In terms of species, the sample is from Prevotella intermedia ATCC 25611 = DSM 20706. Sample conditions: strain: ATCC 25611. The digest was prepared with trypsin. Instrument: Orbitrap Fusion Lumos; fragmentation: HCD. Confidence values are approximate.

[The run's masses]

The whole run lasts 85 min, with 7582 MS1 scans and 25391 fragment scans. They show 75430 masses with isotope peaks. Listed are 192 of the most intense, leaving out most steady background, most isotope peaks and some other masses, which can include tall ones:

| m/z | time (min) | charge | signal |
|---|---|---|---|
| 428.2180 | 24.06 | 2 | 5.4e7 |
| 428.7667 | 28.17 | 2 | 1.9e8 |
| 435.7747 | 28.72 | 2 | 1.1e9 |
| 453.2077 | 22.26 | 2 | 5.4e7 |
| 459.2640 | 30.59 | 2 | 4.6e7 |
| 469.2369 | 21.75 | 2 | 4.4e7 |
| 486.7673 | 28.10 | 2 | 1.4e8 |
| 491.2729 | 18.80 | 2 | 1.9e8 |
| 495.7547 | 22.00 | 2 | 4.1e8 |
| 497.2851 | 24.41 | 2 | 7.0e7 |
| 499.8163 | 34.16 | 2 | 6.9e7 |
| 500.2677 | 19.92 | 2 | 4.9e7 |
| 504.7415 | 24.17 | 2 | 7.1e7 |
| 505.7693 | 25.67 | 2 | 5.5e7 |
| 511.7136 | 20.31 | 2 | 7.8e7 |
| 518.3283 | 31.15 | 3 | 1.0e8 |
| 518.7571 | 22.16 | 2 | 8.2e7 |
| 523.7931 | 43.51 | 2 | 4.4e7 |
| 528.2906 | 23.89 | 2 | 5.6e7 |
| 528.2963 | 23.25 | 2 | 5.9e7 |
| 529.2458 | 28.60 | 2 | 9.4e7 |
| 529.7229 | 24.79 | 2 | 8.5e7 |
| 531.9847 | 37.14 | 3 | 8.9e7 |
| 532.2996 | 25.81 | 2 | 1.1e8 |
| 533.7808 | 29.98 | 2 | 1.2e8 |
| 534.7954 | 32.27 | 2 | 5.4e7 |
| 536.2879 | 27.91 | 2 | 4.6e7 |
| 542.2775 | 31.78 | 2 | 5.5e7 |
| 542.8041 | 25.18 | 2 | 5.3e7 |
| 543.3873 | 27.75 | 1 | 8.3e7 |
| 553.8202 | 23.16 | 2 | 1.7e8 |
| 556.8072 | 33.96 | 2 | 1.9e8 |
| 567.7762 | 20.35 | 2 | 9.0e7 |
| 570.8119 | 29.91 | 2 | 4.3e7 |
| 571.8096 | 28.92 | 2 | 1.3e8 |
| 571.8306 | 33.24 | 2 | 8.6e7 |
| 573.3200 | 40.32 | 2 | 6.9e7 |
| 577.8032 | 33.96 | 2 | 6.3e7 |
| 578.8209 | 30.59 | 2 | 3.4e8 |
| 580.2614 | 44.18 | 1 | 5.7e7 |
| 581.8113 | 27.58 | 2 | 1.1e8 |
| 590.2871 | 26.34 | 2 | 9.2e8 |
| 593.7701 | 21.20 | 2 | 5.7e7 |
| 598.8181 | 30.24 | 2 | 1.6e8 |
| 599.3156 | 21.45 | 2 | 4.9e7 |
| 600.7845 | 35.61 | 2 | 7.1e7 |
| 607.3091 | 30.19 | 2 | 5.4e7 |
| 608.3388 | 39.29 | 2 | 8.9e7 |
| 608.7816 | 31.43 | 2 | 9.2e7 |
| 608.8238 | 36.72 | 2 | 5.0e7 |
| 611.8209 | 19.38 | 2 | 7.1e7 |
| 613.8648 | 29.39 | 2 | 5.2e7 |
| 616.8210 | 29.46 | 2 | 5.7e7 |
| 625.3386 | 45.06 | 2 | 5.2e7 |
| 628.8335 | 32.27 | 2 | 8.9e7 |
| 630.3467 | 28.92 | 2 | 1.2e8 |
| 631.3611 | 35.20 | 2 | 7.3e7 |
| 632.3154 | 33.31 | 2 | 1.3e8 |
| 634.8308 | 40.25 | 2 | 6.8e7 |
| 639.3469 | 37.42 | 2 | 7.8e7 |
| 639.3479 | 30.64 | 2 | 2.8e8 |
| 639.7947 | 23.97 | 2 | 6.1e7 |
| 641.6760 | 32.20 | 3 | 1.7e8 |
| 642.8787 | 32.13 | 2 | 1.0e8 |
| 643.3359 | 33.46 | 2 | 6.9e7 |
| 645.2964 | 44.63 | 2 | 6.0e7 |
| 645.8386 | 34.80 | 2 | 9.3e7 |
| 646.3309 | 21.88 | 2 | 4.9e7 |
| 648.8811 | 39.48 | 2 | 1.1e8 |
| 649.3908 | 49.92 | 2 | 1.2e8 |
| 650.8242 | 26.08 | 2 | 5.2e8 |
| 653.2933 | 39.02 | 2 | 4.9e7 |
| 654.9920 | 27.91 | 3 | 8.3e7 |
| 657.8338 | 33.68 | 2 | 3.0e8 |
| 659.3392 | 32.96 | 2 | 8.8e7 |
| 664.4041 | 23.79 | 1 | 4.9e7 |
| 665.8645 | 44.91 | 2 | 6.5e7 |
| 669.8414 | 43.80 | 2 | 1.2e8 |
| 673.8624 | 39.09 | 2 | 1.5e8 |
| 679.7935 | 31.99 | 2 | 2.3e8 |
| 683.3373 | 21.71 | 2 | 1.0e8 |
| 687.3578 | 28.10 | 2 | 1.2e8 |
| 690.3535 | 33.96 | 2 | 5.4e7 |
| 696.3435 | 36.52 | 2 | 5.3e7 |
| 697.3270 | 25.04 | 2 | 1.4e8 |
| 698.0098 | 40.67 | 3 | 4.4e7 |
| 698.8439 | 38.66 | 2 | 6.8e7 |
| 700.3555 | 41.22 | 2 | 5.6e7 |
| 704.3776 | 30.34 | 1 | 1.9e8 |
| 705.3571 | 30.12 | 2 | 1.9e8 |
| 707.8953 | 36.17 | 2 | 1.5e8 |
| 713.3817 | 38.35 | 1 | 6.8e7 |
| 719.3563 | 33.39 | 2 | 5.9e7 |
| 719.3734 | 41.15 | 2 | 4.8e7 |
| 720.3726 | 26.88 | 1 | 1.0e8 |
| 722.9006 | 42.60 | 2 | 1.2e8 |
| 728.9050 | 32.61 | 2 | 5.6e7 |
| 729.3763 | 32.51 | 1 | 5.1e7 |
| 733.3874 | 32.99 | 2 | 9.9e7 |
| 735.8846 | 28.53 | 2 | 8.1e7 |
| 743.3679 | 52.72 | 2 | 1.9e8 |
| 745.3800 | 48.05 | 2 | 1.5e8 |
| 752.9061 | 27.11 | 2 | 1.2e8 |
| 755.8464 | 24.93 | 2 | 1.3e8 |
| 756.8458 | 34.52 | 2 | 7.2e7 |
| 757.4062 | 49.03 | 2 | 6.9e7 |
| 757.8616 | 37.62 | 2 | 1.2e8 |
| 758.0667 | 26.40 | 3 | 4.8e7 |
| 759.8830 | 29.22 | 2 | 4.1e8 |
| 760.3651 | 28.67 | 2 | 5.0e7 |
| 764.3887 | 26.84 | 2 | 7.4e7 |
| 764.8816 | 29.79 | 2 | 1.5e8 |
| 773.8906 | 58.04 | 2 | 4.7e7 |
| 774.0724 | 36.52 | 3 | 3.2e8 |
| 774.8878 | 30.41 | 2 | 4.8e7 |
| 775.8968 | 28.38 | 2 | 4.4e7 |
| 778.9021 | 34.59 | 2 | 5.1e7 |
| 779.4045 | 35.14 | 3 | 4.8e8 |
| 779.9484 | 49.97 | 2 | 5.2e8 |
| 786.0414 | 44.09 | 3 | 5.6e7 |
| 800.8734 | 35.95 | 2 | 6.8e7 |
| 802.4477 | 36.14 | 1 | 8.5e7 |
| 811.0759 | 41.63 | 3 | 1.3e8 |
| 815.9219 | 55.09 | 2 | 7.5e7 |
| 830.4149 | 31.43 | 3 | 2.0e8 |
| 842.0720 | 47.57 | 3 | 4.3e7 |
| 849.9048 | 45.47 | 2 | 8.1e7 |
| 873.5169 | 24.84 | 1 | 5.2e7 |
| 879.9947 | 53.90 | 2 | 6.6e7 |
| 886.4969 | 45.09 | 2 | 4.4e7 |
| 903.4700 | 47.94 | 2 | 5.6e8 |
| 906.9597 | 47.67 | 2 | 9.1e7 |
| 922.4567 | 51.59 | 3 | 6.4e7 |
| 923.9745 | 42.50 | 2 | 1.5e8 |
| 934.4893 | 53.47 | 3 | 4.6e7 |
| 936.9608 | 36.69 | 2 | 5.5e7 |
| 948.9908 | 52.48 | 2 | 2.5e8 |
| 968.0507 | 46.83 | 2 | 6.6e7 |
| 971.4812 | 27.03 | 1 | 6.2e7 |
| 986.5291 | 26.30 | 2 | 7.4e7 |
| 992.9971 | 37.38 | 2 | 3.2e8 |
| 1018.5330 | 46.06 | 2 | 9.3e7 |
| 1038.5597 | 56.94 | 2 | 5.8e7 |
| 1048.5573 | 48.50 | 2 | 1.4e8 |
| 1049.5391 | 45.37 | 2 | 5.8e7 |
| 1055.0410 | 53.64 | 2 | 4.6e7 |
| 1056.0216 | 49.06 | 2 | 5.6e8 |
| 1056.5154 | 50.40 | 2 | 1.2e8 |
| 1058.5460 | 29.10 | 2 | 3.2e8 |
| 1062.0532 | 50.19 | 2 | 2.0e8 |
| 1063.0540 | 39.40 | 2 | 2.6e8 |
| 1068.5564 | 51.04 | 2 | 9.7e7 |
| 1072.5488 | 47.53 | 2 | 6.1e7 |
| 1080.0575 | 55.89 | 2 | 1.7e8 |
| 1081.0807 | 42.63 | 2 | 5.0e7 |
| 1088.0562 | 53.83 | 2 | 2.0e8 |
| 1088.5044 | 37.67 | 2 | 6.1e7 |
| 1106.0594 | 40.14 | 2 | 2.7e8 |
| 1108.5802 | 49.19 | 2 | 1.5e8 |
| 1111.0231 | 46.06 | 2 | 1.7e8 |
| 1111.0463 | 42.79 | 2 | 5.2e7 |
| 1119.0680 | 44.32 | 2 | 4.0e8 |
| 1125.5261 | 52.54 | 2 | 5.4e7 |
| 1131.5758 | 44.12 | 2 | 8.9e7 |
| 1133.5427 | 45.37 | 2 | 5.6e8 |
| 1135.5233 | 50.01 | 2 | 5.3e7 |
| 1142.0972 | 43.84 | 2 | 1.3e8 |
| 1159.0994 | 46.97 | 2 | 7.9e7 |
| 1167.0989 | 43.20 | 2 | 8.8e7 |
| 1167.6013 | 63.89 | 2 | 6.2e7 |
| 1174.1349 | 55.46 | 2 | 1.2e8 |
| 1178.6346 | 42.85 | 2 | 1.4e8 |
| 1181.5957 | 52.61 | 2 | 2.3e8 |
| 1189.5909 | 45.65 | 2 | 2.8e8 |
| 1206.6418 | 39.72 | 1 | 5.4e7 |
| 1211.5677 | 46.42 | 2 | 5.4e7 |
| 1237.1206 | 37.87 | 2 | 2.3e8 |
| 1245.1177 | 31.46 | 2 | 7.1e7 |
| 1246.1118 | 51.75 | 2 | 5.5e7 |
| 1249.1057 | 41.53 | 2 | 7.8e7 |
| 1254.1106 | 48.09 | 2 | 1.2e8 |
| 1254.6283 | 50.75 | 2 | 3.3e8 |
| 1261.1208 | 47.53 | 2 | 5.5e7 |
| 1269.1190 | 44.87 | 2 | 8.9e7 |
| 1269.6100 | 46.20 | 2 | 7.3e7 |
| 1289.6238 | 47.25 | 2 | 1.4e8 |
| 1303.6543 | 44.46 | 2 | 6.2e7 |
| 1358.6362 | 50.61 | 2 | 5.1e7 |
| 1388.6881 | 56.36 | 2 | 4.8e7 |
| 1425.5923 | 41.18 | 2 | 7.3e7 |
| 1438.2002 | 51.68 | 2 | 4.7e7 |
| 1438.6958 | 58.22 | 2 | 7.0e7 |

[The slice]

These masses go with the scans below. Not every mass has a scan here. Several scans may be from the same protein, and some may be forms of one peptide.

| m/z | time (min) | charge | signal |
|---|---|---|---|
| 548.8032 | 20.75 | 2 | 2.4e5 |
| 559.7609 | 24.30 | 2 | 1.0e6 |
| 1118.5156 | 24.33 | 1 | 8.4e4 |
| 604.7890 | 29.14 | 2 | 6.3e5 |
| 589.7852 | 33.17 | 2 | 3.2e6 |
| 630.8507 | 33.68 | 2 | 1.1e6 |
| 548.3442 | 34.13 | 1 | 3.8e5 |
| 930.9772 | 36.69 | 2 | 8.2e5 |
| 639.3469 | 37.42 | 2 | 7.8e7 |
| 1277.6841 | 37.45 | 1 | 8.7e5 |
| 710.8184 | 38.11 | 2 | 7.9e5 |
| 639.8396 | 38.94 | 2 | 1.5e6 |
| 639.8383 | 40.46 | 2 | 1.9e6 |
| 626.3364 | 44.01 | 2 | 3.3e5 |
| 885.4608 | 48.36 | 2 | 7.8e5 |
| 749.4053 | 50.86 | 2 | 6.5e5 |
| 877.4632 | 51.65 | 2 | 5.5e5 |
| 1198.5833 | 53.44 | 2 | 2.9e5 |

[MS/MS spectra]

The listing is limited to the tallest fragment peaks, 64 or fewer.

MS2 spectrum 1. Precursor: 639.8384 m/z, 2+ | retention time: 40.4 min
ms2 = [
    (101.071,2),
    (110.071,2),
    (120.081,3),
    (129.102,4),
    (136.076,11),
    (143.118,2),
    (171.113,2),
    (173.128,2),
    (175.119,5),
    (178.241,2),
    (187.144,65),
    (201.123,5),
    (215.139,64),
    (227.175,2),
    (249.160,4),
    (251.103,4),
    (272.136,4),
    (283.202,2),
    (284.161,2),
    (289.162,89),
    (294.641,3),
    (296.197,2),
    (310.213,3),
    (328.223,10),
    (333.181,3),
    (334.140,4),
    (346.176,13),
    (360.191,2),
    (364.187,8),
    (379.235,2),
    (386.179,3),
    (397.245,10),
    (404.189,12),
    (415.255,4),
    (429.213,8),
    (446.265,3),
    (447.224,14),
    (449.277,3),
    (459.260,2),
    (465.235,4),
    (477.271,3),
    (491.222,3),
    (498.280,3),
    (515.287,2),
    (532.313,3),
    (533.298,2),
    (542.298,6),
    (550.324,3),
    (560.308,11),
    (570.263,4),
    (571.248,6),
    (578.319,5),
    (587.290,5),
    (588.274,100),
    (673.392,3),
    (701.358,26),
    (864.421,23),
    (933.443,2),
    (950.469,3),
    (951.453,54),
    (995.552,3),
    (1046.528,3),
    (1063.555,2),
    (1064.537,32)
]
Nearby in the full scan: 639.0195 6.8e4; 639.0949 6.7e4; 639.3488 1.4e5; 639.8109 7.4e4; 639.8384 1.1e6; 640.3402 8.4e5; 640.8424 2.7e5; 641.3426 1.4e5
Shortlist:
1. TLLSYIPSN[+0.9840]NR (0.99)
Fragment assignments:
- 588.274: y5+
- 289.162: y2+
- 187.144: a2+
- 215.139: b2+
- 951.453: y8+
- 1064.537: y9+
- 701.358: y6+
- 864.421: y7+
- 346.176: int LSY-H2O
- 404.189: y3+
- 560.308: b5-H2O+
- 136.076: imm. Y
- 328.223: b3+
- 397.245: b4-H2O+
- 364.187: int LSY
- 571.248: y5-NH3+
- 201.123: int LS
- 175.119: y1+
- 578.319: b5+
- 415.255: b4+
- 570.263: y5-H2O+
- 272.136: y2-NH3+
- 251.103: int SY
- 294.641: y5++
- 386.179: y3-H2O+
- 310.213: b3-H2O+
- 491.222: y4+
- 550.324: a5+
- 1046.528: y9-H2O+
- 673.392: b6-H2O+
- 477.271: int LLSY
- 227.175: int LL
- 933.443: y8-H2O+
- 173.128: int LS-CO

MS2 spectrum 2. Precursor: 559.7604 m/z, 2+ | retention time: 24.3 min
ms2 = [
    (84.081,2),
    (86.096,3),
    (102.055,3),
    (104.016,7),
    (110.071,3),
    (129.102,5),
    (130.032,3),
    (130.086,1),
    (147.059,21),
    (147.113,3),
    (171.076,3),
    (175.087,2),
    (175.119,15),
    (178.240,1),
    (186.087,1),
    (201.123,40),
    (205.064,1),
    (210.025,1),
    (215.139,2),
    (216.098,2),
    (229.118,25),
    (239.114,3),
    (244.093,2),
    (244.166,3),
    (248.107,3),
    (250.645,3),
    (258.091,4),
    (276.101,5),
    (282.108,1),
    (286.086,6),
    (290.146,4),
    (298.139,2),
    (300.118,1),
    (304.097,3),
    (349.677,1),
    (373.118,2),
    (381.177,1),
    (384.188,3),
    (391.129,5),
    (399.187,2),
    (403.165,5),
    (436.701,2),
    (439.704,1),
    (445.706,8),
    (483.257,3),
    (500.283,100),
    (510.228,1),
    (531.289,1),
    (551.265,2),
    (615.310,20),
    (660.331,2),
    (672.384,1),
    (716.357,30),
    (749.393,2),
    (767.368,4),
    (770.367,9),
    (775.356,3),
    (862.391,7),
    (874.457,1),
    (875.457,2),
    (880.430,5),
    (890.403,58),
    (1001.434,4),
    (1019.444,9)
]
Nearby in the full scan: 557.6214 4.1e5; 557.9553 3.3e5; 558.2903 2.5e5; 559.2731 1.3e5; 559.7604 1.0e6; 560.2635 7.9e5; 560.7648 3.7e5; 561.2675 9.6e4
Shortlist:
1. VEC[+71.0371]TDPIDR (0.90)
Fragment assignments:
- 500.283: y4+
- 890.403: y7+
- 201.123: a2+
- 716.357: y6+
- 229.118: b2+
- 615.310: y5+
- 175.119: y1+
- 1019.444: y8+
- 445.706: y7++
- 286.086: int EC[+71.0371]-H2O
- 276.101: int C[+71.0371]T
- 391.129: int C[+71.0371]TD
- 403.165: b3+
- 290.146: y2+
- 258.091: int C[+71.0371]T-H2O
- 1001.434: y8-H2O+
- 86.096: imm. L/I
- 102.055: imm. E
- 483.257: y4-NH3+
- 248.107: int C[+71.0371]T-CO
- 250.645: y4++
- 304.097: int EC[+71.0371]
- 373.118: int C[+71.0371]TD-H2O
- 436.701: y7-H2O++
- 349.677: y6-H2O++
- 510.228: y8++

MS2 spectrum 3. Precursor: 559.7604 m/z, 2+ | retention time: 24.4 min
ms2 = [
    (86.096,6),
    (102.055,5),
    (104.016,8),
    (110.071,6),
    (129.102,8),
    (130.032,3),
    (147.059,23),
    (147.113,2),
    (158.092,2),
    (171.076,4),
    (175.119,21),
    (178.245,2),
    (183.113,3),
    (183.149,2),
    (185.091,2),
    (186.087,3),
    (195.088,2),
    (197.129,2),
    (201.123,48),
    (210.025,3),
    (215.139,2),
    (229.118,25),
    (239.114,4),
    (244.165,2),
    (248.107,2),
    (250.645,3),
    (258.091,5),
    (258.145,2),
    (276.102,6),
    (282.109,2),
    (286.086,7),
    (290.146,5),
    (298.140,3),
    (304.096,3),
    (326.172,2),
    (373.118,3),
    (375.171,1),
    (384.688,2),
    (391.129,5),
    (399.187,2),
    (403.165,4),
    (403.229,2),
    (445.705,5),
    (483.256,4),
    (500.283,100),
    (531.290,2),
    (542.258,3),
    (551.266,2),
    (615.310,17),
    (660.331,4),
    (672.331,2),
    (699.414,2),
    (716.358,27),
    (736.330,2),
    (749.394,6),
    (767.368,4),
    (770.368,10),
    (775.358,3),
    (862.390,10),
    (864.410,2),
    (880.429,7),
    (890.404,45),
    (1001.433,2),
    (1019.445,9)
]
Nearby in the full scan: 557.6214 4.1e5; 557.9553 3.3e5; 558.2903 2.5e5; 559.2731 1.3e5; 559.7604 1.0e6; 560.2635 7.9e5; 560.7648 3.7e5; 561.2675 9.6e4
The same precursor as scan 2 and at about the same time. Shared peaks include scan 2's y2+, y4+, y4++, y5+, y6+, y7+, y7++ and y8+.
Shortlist:
1. VEC[+71.0371]TDPIDR (0.90)
Fragment assignments:
- 500.283: y4+
- 201.123: a2+
- 890.404: y7+
- 716.358: y6+
- 229.118: b2+
- 175.119: y1+
- 615.310: y5+
- 1019.445: y8+
- 286.086: int EC[+71.0371]-H2O
- 86.096: imm. L/I
- 276.102: int C[+71.0371]T
- 290.146: y2+
- 445.705: y7++
- 391.129: int C[+71.0371]TD
- 258.091: int C[+71.0371]T-H2O
- 102.055: imm. E
- 403.165: b3+
- 483.256: y4-NH3+
- 304.096: int EC[+71.0371]
- 250.645: y4++
- 373.118: int C[+71.0371]TD-H2O
- 1001.433: y8-H2O+
- 248.107: int C[+71.0371]T-CO
- 326.172: int DPI
- 403.229: y3+
- 158.092: y1-NH3+
- 375.171: a3+

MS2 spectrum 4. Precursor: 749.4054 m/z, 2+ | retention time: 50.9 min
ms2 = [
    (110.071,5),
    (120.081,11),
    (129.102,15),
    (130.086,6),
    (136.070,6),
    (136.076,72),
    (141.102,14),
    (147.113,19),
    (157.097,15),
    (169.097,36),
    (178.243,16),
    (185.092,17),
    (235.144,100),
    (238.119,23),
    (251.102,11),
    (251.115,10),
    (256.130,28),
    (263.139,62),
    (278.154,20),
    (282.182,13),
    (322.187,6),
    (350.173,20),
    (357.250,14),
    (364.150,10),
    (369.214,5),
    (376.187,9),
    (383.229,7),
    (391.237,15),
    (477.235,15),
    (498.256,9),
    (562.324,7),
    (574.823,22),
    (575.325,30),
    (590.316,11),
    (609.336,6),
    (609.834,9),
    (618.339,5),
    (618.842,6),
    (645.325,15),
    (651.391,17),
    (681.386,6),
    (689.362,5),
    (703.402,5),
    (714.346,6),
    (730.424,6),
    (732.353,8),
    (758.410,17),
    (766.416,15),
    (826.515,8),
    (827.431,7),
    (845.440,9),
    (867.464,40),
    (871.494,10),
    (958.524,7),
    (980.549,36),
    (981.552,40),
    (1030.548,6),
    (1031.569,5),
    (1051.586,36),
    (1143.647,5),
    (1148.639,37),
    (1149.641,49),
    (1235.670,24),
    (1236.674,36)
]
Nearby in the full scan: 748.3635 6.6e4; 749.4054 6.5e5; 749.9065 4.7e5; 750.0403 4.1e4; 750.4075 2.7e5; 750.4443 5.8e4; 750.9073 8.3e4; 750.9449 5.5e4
Shortlist:
1. VYSPALTDFIIMK (0.99)
Fragment assignments:
- 235.144: a2+
- 136.076: imm. Y
- 263.139: b2+
- 1149.641: y10+ isotope
- 867.464: y7+
- 981.552: y8+ isotope
- 1148.639: y10+
- 980.549: y8+
- 169.097: int PA
- 1236.674: y11+ isotope
- 1051.586: y9+
- 575.325: y10++ isotope
- 256.130: int SPA
- 1235.670: y11+
- 238.119: int SPA-H2O
- 574.823: y10++
- 278.154: y2+
- 350.173: b3+
- 147.113: y1+
- 651.391: y5+
- 185.092: int SP
- 477.235: int LTDF
- 645.325: int PALTDF
- 391.237: y3+
- 157.097: int SP-CO
- 129.102: y1-H2O+
- 766.416: y6+
- 141.102: int PA-CO
- 282.182: int PAL
- 251.102: int YS
- 120.081: imm. F
- 364.150: int TDF
- 376.187: int DFI
- 498.256: int PALTD
- 383.229: int PALT
- 618.842: y11++ isotope
- 130.086: y1-NH3+
- 609.336: y11-H2O++
- 369.214: int SPAL
- 618.339: y11++

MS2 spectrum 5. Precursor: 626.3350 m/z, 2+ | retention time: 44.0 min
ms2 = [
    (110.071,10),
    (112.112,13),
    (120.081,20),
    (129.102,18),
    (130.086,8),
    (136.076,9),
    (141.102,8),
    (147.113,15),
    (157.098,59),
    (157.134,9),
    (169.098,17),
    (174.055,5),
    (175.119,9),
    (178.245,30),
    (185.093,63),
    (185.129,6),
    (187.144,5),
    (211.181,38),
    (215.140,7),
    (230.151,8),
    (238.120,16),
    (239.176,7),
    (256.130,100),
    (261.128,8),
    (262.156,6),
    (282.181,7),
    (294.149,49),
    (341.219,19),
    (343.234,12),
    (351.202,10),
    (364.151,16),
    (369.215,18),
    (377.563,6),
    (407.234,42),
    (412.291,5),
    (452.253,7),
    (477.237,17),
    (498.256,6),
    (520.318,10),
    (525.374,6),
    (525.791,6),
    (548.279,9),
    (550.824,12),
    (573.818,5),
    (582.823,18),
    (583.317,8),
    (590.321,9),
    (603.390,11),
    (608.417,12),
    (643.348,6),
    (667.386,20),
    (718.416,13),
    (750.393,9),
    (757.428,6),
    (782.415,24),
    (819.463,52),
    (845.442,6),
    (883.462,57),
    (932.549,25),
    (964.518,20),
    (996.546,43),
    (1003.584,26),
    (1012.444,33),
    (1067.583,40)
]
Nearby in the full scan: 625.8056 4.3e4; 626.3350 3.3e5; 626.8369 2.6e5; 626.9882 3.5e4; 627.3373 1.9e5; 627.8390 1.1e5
Shortlist:
1. SPALTDFIIM[+15.9949]K (0.99)
Fragment assignments:
- 256.130: b3+
- 185.093: b2+
- 157.098: a2+
- 883.462: y7+
- 819.463: y7-CH4SO+
- 294.149: y2+
- 996.546: y8+
- 407.234: y3+
- 1067.583: y9+
- 1003.584: y9-CH4SO+
- 932.549: y8-CH4SO+
- 782.415: y6+
- 667.386: y5+
- 120.081: imm. F
- 341.219: a4+
- 582.823: y10++
- 369.215: b4+
- 129.102: y1-H2O+
- 169.098: int PA
- 477.237: int LTDF
- 364.151: int TDF
- 238.120: b3-H2O+
- 147.113: y1+
- 718.416: y6-CH4SO+
- 550.824: y10-CH4SO++
- 343.234: y3-CH4SO+
- 603.390: y5-CH4SO+
- 351.202: b4-H2O+
- 520.318: y4+
- 157.134: int AL-CO
- 230.151: y2-CH4SO+
- 261.128: int IM[+15.9949]
- 141.102: int PA-CO
- 130.086: y1-NH3+
- 215.140: int LT
- 282.181: int PAL
- 452.253: b5-H2O+
- 845.442: b8+
- 185.129: int AL
- 498.256: int PALTD
- 573.818: y10-H2O++
- 187.144: int LT-CO

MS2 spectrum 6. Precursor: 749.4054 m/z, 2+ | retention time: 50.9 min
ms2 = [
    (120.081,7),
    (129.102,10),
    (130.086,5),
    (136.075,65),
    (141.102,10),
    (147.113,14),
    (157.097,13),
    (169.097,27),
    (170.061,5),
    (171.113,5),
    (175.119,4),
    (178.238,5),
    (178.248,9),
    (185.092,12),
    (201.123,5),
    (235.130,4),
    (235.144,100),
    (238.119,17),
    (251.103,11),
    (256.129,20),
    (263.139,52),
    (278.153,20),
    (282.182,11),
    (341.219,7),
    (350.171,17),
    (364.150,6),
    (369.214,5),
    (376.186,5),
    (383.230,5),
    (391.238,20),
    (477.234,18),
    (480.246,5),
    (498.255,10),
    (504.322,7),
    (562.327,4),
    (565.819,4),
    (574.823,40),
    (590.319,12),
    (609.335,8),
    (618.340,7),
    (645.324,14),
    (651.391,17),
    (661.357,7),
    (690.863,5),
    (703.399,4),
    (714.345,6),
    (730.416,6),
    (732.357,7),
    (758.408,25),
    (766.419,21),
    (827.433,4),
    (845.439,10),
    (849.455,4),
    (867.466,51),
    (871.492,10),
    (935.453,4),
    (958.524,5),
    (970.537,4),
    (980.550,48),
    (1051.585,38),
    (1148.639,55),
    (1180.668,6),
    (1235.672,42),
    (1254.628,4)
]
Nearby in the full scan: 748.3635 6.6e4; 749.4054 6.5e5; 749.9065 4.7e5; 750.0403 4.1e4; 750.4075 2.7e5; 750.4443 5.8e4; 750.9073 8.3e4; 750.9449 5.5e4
The same precursor as scan 4 and at about the same time. Recurring here: scan 4's y6+, y7+, y8+, y9+, y10+, y10++, y11+ and y11++.
Shortlist:
1. VYSPALTDFIIMK (0.99)
Fragment assignments:
- 235.144: a2+
- 136.075: imm. Y
- 1148.639: y10+
- 263.139: b2+
- 867.466: y7+
- 980.550: y8+
- 1235.672: y11+
- 574.823: y10++
- 1051.585: y9+
- 169.097: int PA
- 766.419: y6+
- 256.129: int SPA
- 391.238: y3+
- 278.153: y2+
- 477.234: int LTDF
- 651.391: y5+
- 238.119: int SPA-H2O
- 350.171: b3+
- 147.113: y1+
- 645.324: int PALTDF
- 157.097: int SP-CO
- 185.092: int SP
- 251.103: int YS
- 282.182: int PAL
- 141.102: int PA-CO
- 129.102: y1-H2O+
- 498.255: int PALTD
- 609.335: y11-H2O++
- 504.322: y4+
- 120.081: imm. F
- 618.340: y11++
- 364.150: int TDF
- 369.214: int SPAL
- 130.086: y1-NH3+
- 383.230: int PALT
- 376.186: int DFI
- 690.863: y12-H2O++
- 565.819: y10-H2O++
- 849.455: y7-H2O+

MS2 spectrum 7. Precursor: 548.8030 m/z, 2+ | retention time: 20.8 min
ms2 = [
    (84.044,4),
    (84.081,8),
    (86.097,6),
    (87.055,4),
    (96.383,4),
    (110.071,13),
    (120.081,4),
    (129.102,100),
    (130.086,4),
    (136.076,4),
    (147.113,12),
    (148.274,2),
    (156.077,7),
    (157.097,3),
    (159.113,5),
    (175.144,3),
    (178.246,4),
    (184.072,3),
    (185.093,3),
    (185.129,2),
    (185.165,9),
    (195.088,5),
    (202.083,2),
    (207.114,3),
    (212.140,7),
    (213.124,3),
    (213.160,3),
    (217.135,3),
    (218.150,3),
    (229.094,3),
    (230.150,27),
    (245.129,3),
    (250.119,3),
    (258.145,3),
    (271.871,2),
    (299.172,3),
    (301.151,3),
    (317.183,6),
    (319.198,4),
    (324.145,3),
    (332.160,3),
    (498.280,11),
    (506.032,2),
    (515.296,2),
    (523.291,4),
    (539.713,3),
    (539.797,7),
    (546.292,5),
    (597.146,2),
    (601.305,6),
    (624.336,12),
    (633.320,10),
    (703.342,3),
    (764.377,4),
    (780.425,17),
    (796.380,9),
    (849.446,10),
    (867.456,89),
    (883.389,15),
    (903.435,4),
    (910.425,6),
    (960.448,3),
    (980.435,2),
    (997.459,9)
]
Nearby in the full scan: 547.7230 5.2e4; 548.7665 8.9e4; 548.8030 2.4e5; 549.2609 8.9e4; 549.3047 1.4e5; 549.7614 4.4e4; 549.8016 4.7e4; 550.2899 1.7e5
Shortlist:
1. TKSGVTGFTAK (0.99)
Fragment assignments:
- 129.102: y1-H2O+
- 867.456: y9+
- 230.150: b2+
- 780.425: y8+
- 624.336: y6+
- 147.113: y1+
- 498.280: y10++
- 849.446: y9-H2O+
- 84.081: imm. K-NH3
- 539.797: prec-H2O++
- 212.140: b2-H2O+
- 317.183: b3+
- 523.291: y5+
- 319.198: y3+
- 130.086: y1-NH3+
- 120.081: imm. F
- 157.097: int GV
- 299.172: b3-H2O+
- 213.124: b2-NH3+
- 258.145: int GVT
- 218.150: y2+

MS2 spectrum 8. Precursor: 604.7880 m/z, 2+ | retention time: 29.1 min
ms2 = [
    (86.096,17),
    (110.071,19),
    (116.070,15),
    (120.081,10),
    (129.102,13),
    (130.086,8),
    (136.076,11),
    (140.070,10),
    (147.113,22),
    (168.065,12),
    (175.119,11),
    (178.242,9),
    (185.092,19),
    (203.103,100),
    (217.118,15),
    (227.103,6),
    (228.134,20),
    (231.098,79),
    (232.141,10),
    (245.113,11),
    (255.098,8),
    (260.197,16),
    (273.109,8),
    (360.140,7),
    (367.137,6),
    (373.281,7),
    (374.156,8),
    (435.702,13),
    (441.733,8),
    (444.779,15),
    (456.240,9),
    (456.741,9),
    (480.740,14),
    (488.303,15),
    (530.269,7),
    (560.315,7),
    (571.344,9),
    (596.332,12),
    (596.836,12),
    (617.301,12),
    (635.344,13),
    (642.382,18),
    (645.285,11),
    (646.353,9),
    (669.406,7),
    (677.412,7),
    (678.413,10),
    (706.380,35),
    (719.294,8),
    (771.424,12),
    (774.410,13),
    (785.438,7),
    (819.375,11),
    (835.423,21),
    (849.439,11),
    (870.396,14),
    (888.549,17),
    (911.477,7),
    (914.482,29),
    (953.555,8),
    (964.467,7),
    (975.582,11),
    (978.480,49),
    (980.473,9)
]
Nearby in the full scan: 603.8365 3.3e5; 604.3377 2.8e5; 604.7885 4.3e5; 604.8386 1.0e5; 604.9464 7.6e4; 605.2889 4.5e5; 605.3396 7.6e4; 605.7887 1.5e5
Shortlist:
1. TEE[+14.0157]EAM[+15.9949]DIIK (0.50)
2. TEEE[+14.0157]AM[+15.9949]DIIK (0.20)
3. TE[+14.0157]EEAM[+15.9949]DIIK (0.15)
Fragment assignments, assuming the first:
- 203.103: a2+
- 231.098: b2+
- 978.480: y8+
- 706.380: y6+
- 914.482: y8-CH4SO+
- 147.113: y1+
- 835.423: y7+
- 642.382: y6-CH4SO+
- 86.096: imm. L/I
- 260.197: y2+
- 488.303: y4+
- 480.740: y8-H2O++
- 129.102: y1-H2O+
- 635.344: y5+
- 771.424: y7-CH4SO+
- 245.113: int EE[+14.0157]-CO
- 571.344: y5-CH4SO+
- 130.086: y1-NH3+
- 273.109: int EE[+14.0157]
- 255.098: int EE[+14.0157]-H2O
- 374.156: b3+
- 373.281: y3+

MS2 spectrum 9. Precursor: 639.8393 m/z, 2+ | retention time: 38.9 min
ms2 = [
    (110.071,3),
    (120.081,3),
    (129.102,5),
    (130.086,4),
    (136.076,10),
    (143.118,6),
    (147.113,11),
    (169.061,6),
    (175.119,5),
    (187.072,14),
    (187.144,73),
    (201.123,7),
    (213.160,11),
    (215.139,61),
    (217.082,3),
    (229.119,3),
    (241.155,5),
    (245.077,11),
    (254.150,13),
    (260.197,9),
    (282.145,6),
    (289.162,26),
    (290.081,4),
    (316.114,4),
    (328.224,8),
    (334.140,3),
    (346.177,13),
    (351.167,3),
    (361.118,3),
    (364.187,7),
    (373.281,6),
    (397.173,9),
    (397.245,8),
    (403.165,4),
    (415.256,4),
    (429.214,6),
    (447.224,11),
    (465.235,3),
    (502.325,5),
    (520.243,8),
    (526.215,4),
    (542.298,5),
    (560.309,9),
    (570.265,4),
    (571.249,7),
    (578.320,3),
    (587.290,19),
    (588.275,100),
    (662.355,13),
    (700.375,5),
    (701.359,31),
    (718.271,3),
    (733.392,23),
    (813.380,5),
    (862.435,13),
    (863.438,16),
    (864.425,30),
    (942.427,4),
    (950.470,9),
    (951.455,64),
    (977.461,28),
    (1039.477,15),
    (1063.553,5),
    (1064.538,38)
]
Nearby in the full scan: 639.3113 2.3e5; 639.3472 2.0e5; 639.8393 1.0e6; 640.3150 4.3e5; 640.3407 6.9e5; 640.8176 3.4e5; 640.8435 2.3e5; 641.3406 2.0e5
Same precursor as scan 1, but 2 min earlier. The peaks in common include that scan's b5+, y1+, y2+, y5+, y6+, y7+, y8+ and y9+.
Shortlist:
1. TLLSYIPSN[+0.9840]NR (0.90)
Fragment assignments:
- 588.275: y5+
- 187.144: a2+
- 951.455: y8+
- 215.139: b2+
- 1064.538: y9+
- 701.359: y6+
- 864.425: y7+
- 289.162: y2+
- 346.177: int LSY-H2O
- 136.076: imm. Y
- 560.309: b5-H2O+
- 328.224: b3+
- 397.245: b4-H2O+
- 571.249: y5-NH3+
- 364.187: int LSY
- 201.123: int LS
- 175.119: y1+
- 415.256: b4+
- 570.265: y5-H2O+
- 578.320: b5+

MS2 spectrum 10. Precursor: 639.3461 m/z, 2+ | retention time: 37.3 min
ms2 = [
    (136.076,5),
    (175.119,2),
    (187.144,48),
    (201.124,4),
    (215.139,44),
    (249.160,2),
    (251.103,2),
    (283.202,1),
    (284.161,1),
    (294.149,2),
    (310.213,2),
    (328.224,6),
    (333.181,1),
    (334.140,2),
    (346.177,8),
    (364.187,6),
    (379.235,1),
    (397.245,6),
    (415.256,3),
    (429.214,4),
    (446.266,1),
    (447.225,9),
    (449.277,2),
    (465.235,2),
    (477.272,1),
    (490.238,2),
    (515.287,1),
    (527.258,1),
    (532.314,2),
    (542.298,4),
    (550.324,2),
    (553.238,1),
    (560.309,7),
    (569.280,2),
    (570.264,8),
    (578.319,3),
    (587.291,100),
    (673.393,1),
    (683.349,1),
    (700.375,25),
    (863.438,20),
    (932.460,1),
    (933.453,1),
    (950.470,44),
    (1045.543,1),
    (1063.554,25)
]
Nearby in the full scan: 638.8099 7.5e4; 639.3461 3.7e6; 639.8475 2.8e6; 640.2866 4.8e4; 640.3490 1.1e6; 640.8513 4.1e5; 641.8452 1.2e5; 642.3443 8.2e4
Compared with scan 1, the neutral mass is about 0.98 Da lighter. Shared peaks include that scan's b2+, b3+, b4+, b5+ and y1+. Shifted by that mass, divided by the ion's charge: that scan's y4+ to 490.238, y5+ to 587.291, y5++ to 294.149, y6+ to 700.375, y7+ to 863.438.
Shortlist:
1. TLLSYIPSNNR (0.99)
Fragment assignments:
- 587.291: y5+
- 187.144: a2+
- 215.139: b2+
- 950.470: y8+
- 700.375: y6+
- 1063.554: y9+
- 863.438: y7+
- 346.177: int LSY-H2O
- 570.264: y5-NH3+
- 560.309: b5-H2O+
- 328.224: b3+
- 397.245: b4-H2O+
- 364.187: int LSY
- 136.076: imm. Y
- 201.124: int LS
- 415.256: b4+
- 578.319: b5+
- 251.103: int SY
- 490.238: y4+
- 175.119: y1+
- 569.280: y5-H2O+
- 550.324: a5+
- 294.149: y5++
- 310.213: b3-H2O+
- 1045.543: y9-H2O+
- 477.272: int LLSY
- 933.453: y8-NH3+
- 932.460: y8-H2O+
- 683.349: y6-NH3+
- 673.393: b6-H2O+

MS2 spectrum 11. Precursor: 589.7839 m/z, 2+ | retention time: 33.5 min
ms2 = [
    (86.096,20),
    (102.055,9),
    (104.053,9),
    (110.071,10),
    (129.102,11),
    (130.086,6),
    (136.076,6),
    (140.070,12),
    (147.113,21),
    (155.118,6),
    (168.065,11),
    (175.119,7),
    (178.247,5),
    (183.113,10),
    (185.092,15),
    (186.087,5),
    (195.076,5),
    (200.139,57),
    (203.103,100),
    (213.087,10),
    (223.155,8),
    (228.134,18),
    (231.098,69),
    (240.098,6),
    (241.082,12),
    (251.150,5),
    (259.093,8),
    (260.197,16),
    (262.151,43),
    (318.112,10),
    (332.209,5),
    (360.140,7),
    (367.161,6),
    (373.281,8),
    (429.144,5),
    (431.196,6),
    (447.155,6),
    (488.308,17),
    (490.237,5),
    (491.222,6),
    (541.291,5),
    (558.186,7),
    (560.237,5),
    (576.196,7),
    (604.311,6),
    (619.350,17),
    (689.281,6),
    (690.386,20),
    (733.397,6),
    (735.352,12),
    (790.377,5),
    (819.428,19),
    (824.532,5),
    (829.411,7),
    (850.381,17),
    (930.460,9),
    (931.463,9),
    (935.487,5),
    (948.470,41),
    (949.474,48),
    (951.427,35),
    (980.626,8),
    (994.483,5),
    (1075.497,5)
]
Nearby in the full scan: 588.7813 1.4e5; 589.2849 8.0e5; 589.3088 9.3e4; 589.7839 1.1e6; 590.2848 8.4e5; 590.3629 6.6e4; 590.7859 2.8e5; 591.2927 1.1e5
Shortlist:
1. TEEEAMDIIK (0.99)
Fragment assignments:
- 203.103: a2+
- 231.098: b2+
- 949.474: y8+ isotope
- 948.470: y8+
- 147.113: y1+
- 86.096: imm. L/I
- 690.386: y6+
- 819.428: y7+
- 488.308: y4+
- 619.350: y5+
- 260.197: y2+
- 241.082: int EE-H2O
- 129.102: y1-H2O+
- 213.087: b2-H2O+
- 318.112: int AMD
- 931.463: y8-H2O+ isotope
- 930.460: y8-H2O+
- 104.053: imm. M
- 102.055: imm. E
- 373.281: y3+
- 259.093: int EE
- 360.140: b3+
- 431.196: int AMDI
- 130.086: y1-NH3+
- 447.155: int EAMD

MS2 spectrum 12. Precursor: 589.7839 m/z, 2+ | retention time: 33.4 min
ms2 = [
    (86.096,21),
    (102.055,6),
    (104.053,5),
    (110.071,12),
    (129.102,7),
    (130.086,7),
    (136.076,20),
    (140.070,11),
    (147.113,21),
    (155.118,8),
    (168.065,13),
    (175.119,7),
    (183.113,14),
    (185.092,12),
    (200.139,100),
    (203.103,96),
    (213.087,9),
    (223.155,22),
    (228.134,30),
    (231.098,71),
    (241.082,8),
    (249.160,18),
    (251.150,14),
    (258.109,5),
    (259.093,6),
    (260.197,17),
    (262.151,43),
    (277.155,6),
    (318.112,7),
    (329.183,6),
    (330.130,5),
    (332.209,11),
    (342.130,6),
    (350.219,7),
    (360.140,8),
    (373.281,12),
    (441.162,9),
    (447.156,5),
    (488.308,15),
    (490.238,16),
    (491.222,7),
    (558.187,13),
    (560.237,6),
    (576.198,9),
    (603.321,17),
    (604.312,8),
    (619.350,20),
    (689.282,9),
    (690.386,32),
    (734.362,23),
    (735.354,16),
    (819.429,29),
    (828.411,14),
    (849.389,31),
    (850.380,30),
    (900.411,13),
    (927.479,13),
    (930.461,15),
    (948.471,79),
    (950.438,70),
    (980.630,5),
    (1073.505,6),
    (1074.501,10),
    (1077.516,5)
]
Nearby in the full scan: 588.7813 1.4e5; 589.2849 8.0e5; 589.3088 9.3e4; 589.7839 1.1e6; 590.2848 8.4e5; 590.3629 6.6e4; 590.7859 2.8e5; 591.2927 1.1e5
Same precursor as scan 11 and at about the same time. The peaks in common include that scan's y1+, y2+, y3+, y4+, y5+, y6+, y7+ and y8+.
Shortlist:
1. TEEEAMDIIK (0.99)
Fragment assignments:
- 203.103: a2+
- 948.471: y8+
- 231.098: b2+
- 690.386: y6+
- 819.429: y7+
- 86.096: imm. L/I
- 147.113: y1+
- 619.350: y5+
- 260.197: y2+
- 930.461: y8-H2O+
- 488.308: y4+
- 373.281: y3+
- 213.087: b2-H2O+
- 360.140: b3+
- 129.102: y1-H2O+
- 318.112: int AMD
- 130.086: y1-NH3+
- 342.130: b3-H2O+
- 102.055: imm. E
- 330.130: int EEA
- 104.053: imm. M
- 1077.516: y9+
- 447.156: int EAMD
Probably mixed in: NLTDMINNSR (2+, m/z 589.29): y1+ 175.119, b2+ 228.134, y2+ 262.151, b3+ 329.183, y4+ 490.238, y5+ 603.321, y6+ 734.362, y7+ 849.389, y8+ 950.438

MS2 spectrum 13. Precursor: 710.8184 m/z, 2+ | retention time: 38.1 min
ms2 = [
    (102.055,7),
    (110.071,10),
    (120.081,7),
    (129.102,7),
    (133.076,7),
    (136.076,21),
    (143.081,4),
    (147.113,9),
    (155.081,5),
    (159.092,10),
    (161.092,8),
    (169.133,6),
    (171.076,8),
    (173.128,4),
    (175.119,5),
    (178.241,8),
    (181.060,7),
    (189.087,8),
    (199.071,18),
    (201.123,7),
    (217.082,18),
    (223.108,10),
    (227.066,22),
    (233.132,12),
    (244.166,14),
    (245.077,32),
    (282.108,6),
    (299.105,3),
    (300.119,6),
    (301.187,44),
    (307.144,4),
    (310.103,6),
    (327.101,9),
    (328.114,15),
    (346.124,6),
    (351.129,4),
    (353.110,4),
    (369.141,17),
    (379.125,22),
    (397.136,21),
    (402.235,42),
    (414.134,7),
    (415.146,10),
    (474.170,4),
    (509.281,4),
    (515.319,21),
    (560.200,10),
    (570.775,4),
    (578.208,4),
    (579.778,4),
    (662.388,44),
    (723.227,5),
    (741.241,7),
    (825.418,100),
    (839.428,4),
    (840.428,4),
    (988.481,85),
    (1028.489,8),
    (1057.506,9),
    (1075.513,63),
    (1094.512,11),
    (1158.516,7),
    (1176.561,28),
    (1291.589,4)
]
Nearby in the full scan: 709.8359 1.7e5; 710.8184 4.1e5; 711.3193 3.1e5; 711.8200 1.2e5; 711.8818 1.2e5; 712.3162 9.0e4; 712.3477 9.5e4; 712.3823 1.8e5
Shortlist:
1. EDTSYM[+31.9898]FLTGPK (0.90)
Fragment assignments:
- 825.418: y7+
- 988.481: y8+
- 1075.513: y9+
- 301.187: y3+
- 662.388: y6+
- 402.235: y4+
- 245.077: b2+
- 1176.561: y10+
- 227.066: b2-H2O+
- 136.076: imm. Y
- 515.319: y5+
- 217.082: a2+
- 328.114: b3-H2O+
- 244.166: y2+
- 415.146: b4-H2O+
- 1057.506: y9-H2O+
- 147.113: y1+
- 327.101: int YM[+31.9898]
- 189.087: int TS
- 161.092: int TS-CO
- 171.076: int TS-H2O
- 129.102: y1-H2O+
- 102.055: a1+
- 120.081: imm. F
- 414.134: int SYM[+31.9898]
- 741.241: b6-H2O+
- 346.124: b3+
- 155.081: int GP
- 1291.589: y11+
- 578.208: b5-H2O+
- 474.170: int YM[+31.9898]F
- 579.778: y10-H2O++
- 299.105: int YM[+31.9898]-CO

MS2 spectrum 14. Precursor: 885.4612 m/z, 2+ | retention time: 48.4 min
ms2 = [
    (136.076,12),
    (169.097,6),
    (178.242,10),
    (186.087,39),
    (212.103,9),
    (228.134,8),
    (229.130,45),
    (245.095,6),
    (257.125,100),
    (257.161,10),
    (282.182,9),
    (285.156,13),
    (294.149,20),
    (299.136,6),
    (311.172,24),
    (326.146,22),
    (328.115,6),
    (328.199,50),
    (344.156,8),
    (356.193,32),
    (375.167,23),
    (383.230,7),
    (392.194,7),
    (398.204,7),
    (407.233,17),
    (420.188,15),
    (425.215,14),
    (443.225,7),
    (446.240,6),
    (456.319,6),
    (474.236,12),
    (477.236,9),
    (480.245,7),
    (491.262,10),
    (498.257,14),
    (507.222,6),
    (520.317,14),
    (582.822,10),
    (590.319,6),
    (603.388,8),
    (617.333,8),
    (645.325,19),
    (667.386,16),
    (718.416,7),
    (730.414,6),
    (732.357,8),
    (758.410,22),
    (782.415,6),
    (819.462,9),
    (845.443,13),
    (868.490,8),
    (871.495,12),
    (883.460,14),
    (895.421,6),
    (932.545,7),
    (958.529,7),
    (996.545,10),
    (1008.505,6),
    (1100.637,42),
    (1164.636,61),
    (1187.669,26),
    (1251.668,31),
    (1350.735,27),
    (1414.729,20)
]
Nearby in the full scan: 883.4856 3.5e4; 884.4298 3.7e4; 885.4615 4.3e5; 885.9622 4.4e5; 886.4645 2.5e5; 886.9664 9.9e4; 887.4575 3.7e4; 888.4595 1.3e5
Against scan 5, this peptide measures about 518.25 Da heavier. The peaks in common include that scan's y2+, y3+, y4+, y5+, y6+, y7+, y8+ and y10++.
Shortlist:
1. AGGAVYSPALTDFIIM[+15.9949]K (0.99)
Fragment assignments:
- 257.125: b4+
- 1164.636: y10+
- 328.199: a5+
- 229.130: a4+
- 1100.637: y10-CH4SO+
- 186.087: b3+
- 356.193: b5+
- 1251.668: y11+
- 1350.735: y12-CH4SO+
- 1187.669: y11-CH4SO+
- 1414.729: y12+
- 294.149: y2+
- 645.325: int PALTDF
- 407.233: y3+
- 667.386: y5+
- 498.257: int PALTD
- 520.317: y4+
- 883.460: y7+
- 285.156: int GGAV
- 136.076: imm. Y
- 582.822: y10++
- 996.545: y8+
- 477.236: int LTDF
- 819.462: y7-CH4SO+
- 282.182: int PAL
- 603.388: y5-CH4SO+
- 228.134: int GAV
- 617.333: y11-H2O++
- 932.545: y8-CH4SO+
- 718.416: y6-CH4SO+
- 383.230: int PALT
- 456.319: y4-CH4SO+
- 782.415: y6+

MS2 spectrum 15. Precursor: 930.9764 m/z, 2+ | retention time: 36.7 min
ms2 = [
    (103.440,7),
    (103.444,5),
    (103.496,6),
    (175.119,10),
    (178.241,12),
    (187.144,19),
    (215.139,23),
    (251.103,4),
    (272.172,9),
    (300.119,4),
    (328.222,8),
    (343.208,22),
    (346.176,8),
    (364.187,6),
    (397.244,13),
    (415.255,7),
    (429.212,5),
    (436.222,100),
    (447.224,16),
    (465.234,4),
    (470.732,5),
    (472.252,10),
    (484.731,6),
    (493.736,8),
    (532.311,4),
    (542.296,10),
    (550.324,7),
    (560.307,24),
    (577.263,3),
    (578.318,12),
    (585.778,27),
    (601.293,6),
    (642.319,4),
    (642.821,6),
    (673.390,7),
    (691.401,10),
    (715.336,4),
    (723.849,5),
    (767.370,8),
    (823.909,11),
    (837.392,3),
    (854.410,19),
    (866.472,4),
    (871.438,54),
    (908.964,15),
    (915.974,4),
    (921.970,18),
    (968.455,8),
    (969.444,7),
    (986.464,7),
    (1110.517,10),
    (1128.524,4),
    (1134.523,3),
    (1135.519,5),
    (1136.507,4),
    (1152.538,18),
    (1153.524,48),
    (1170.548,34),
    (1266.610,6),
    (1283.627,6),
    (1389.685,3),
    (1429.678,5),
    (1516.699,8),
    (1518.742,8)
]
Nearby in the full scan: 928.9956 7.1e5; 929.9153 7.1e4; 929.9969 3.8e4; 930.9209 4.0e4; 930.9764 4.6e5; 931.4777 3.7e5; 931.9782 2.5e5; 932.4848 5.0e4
Relative to scan 9, the neutral mass is about 582.27 Da heavier. The peaks in common include scan 9's b2+, b3+, b4+, b5+ and y1+. Shifted by that mass: that scan's y2+ to 871.438 (y7+ here), y5+ to 1170.548 (y10+ here), y6+ to 1283.627 (y11+ here).
Shortlist:
1. TLLSYIPSN[+0.9840]NREEAPR (0.99)
Fragment assignments:
- 871.438: y7+
- 1153.524: y10-NH3+
- 1170.548: y10+
- 585.778: y10++
- 560.307: b5-H2O+
- 215.139: b2+
- 343.208: y3+
- 187.144: a2+
- 854.410: y7-NH3+
- 921.970: prec-H2O++
- 1152.538: y10-H2O+
- 397.244: b4-H2O+
- 578.318: b5+
- 823.909: y14++
- 175.119: y1+
- 472.252: y4+
- 691.401: b6+
- 272.172: y2+
- 767.370: y13++
- 493.736: y8++
- 1518.742: b13+
- 328.222: b3+
- 968.455: y8-H2O+
- 1516.699: y13-NH3+
- 346.176: int LSY-H2O
- 673.390: b6-H2O+
- 415.255: b4+
- 969.444: y8-NH3+
- 550.324: a5+
- 986.464: y8+
- 1283.627: y11+
- 484.731: y8-H2O++
- 1266.610: y11-NH3+
- 364.187: int LSY
- 642.821: y11++ isotope
- 601.293: y5+
- 723.849: y12++
- 1429.678: y12-NH3+
- 642.319: y11++
- 300.119: int PSN[+0.9840]
- 251.103: int SY
- 715.336: y12-NH3++
- 577.263: y10-NH3++

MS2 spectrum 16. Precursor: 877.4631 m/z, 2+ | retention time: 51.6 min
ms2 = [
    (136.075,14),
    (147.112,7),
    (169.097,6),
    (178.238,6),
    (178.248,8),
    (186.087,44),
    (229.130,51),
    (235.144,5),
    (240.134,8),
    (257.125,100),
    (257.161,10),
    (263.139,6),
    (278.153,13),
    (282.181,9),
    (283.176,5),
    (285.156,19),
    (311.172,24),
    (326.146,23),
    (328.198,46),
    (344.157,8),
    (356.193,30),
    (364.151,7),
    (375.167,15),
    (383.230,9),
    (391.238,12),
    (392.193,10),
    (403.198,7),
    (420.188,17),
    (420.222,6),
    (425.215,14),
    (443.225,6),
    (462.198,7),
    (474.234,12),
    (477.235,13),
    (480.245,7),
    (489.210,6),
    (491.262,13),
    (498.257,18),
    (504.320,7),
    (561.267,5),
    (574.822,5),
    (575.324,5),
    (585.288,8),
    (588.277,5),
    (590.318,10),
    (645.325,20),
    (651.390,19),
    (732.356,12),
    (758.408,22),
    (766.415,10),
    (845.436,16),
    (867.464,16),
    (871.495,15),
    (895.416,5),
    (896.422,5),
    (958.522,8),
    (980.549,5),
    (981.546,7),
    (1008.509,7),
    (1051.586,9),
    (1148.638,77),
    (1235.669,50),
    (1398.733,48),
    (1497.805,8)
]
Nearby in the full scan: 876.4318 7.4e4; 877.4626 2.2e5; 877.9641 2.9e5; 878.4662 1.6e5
Against scan 14, this peptide measures about 16.00 Da lighter. Recurring here: that scan's b3+, b4+ and b5+. Moved by the same mass: scan 14's y2+ to 278.153, y3+ to 391.238, y4+ to 504.320, y5+ to 651.390, y6+ to 766.415.
Shortlist:
1. AGGAVYSPALTDFIIMK (0.99)
Fragment assignments:
- 257.125: b4+
- 1148.638: y10+
- 229.130: a4+
- 1235.669: y11+
- 1398.733: y12+
- 328.198: a5+
- 186.087: b3+
- 356.193: b5+
- 645.325: int PALTDF
- 285.156: int GGAV
- 651.390: y5+
- 498.257: int PALTD
- 867.464: y7+
- 136.075: imm. Y
- 477.235: int LTDF
- 278.153: y2+
- 391.238: y3+
- 766.415: y6+
- 383.230: int PALT
- 282.181: int PAL
- 1051.586: y9+
- 1497.805: y13+
- 504.320: y4+
- 147.112: y1+
- 364.151: int TDF
- 263.139: int VY
- 169.097: int PA
- 575.324: y10++ isotope
- 574.822: y10++
- 980.549: y8+
- 235.144: int VY-CO
- 588.277: b7-H2O+

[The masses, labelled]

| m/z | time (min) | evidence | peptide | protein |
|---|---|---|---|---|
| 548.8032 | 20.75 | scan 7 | TKSGVTGFTAK | Propionyl-CoA carboxylase beta chain (A0A2D3L4R1) |
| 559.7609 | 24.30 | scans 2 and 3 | VEC[+71.0371]TDPIDR | Propionyl-CoA carboxylase beta chain (A0A2D3L4R1) |
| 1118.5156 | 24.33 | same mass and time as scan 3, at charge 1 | VEC[+71.0371]TDPIDR | Propionyl-CoA carboxylase beta chain (A0A2D3L4R1) |
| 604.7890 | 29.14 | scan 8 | TEE[+14.0157]EAM[+15.9949]DIIK (site uncertain) | Propionyl-CoA carboxylase beta chain (A0A2D3L4R1) |
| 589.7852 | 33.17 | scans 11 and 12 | TEEEAMDIIK | Propionyl-CoA carboxylase beta chain (A0A2D3L4R1) |
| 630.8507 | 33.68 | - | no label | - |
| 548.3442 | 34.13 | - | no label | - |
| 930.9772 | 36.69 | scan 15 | TLLSYIPSN[+0.9840]NREEAPR | Propionyl-CoA carboxylase beta chain (A0A2D3L4R1) |
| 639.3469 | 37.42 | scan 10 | TLLSYIPSNNR | Propionyl-CoA carboxylase beta chain (A0A2D3L4R1) |
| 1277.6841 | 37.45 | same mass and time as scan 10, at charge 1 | TLLSYIPSNNR | Propionyl-CoA carboxylase beta chain (A0A2D3L4R1) |
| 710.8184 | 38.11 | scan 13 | EDTSYM[+31.9898]FLTGPK | Propionyl-CoA carboxylase beta chain (A0A2D3L4R1) |
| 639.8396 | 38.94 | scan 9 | TLLSYIPSN[+0.9840]NR | Propionyl-CoA carboxylase beta chain (A0A2D3L4R1) |
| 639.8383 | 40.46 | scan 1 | TLLSYIPSN[+0.9840]NR | Propionyl-CoA carboxylase beta chain (A0A2D3L4R1) |
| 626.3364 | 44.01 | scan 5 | SPALTDFIIM[+15.9949]K | Propionyl-CoA carboxylase beta chain (A0A2D3L4R1) |
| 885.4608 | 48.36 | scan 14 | AGGAVYSPALTDFIIM[+15.9949]K | Propionyl-CoA carboxylase beta chain (A0A2D3L4R1) |
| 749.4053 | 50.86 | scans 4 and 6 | VYSPALTDFIIMK | Propionyl-CoA carboxylase beta chain (A0A2D3L4R1) |
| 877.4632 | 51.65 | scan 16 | AGGAVYSPALTDFIIMK | Propionyl-CoA carboxylase beta chain (A0A2D3L4R1) |
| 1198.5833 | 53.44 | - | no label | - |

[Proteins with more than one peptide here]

- Scans 1, 2, 3, 4, 5, 6, 7, 8, 9, 10, 11, 12, 13, 14, 15 and 16: 9 peptides of Propionyl-CoA carboxylase beta chain (CTM62_01615, A0A2D3L4R1). These scans cover residues 171-199 and 222-267 of its 521 residues.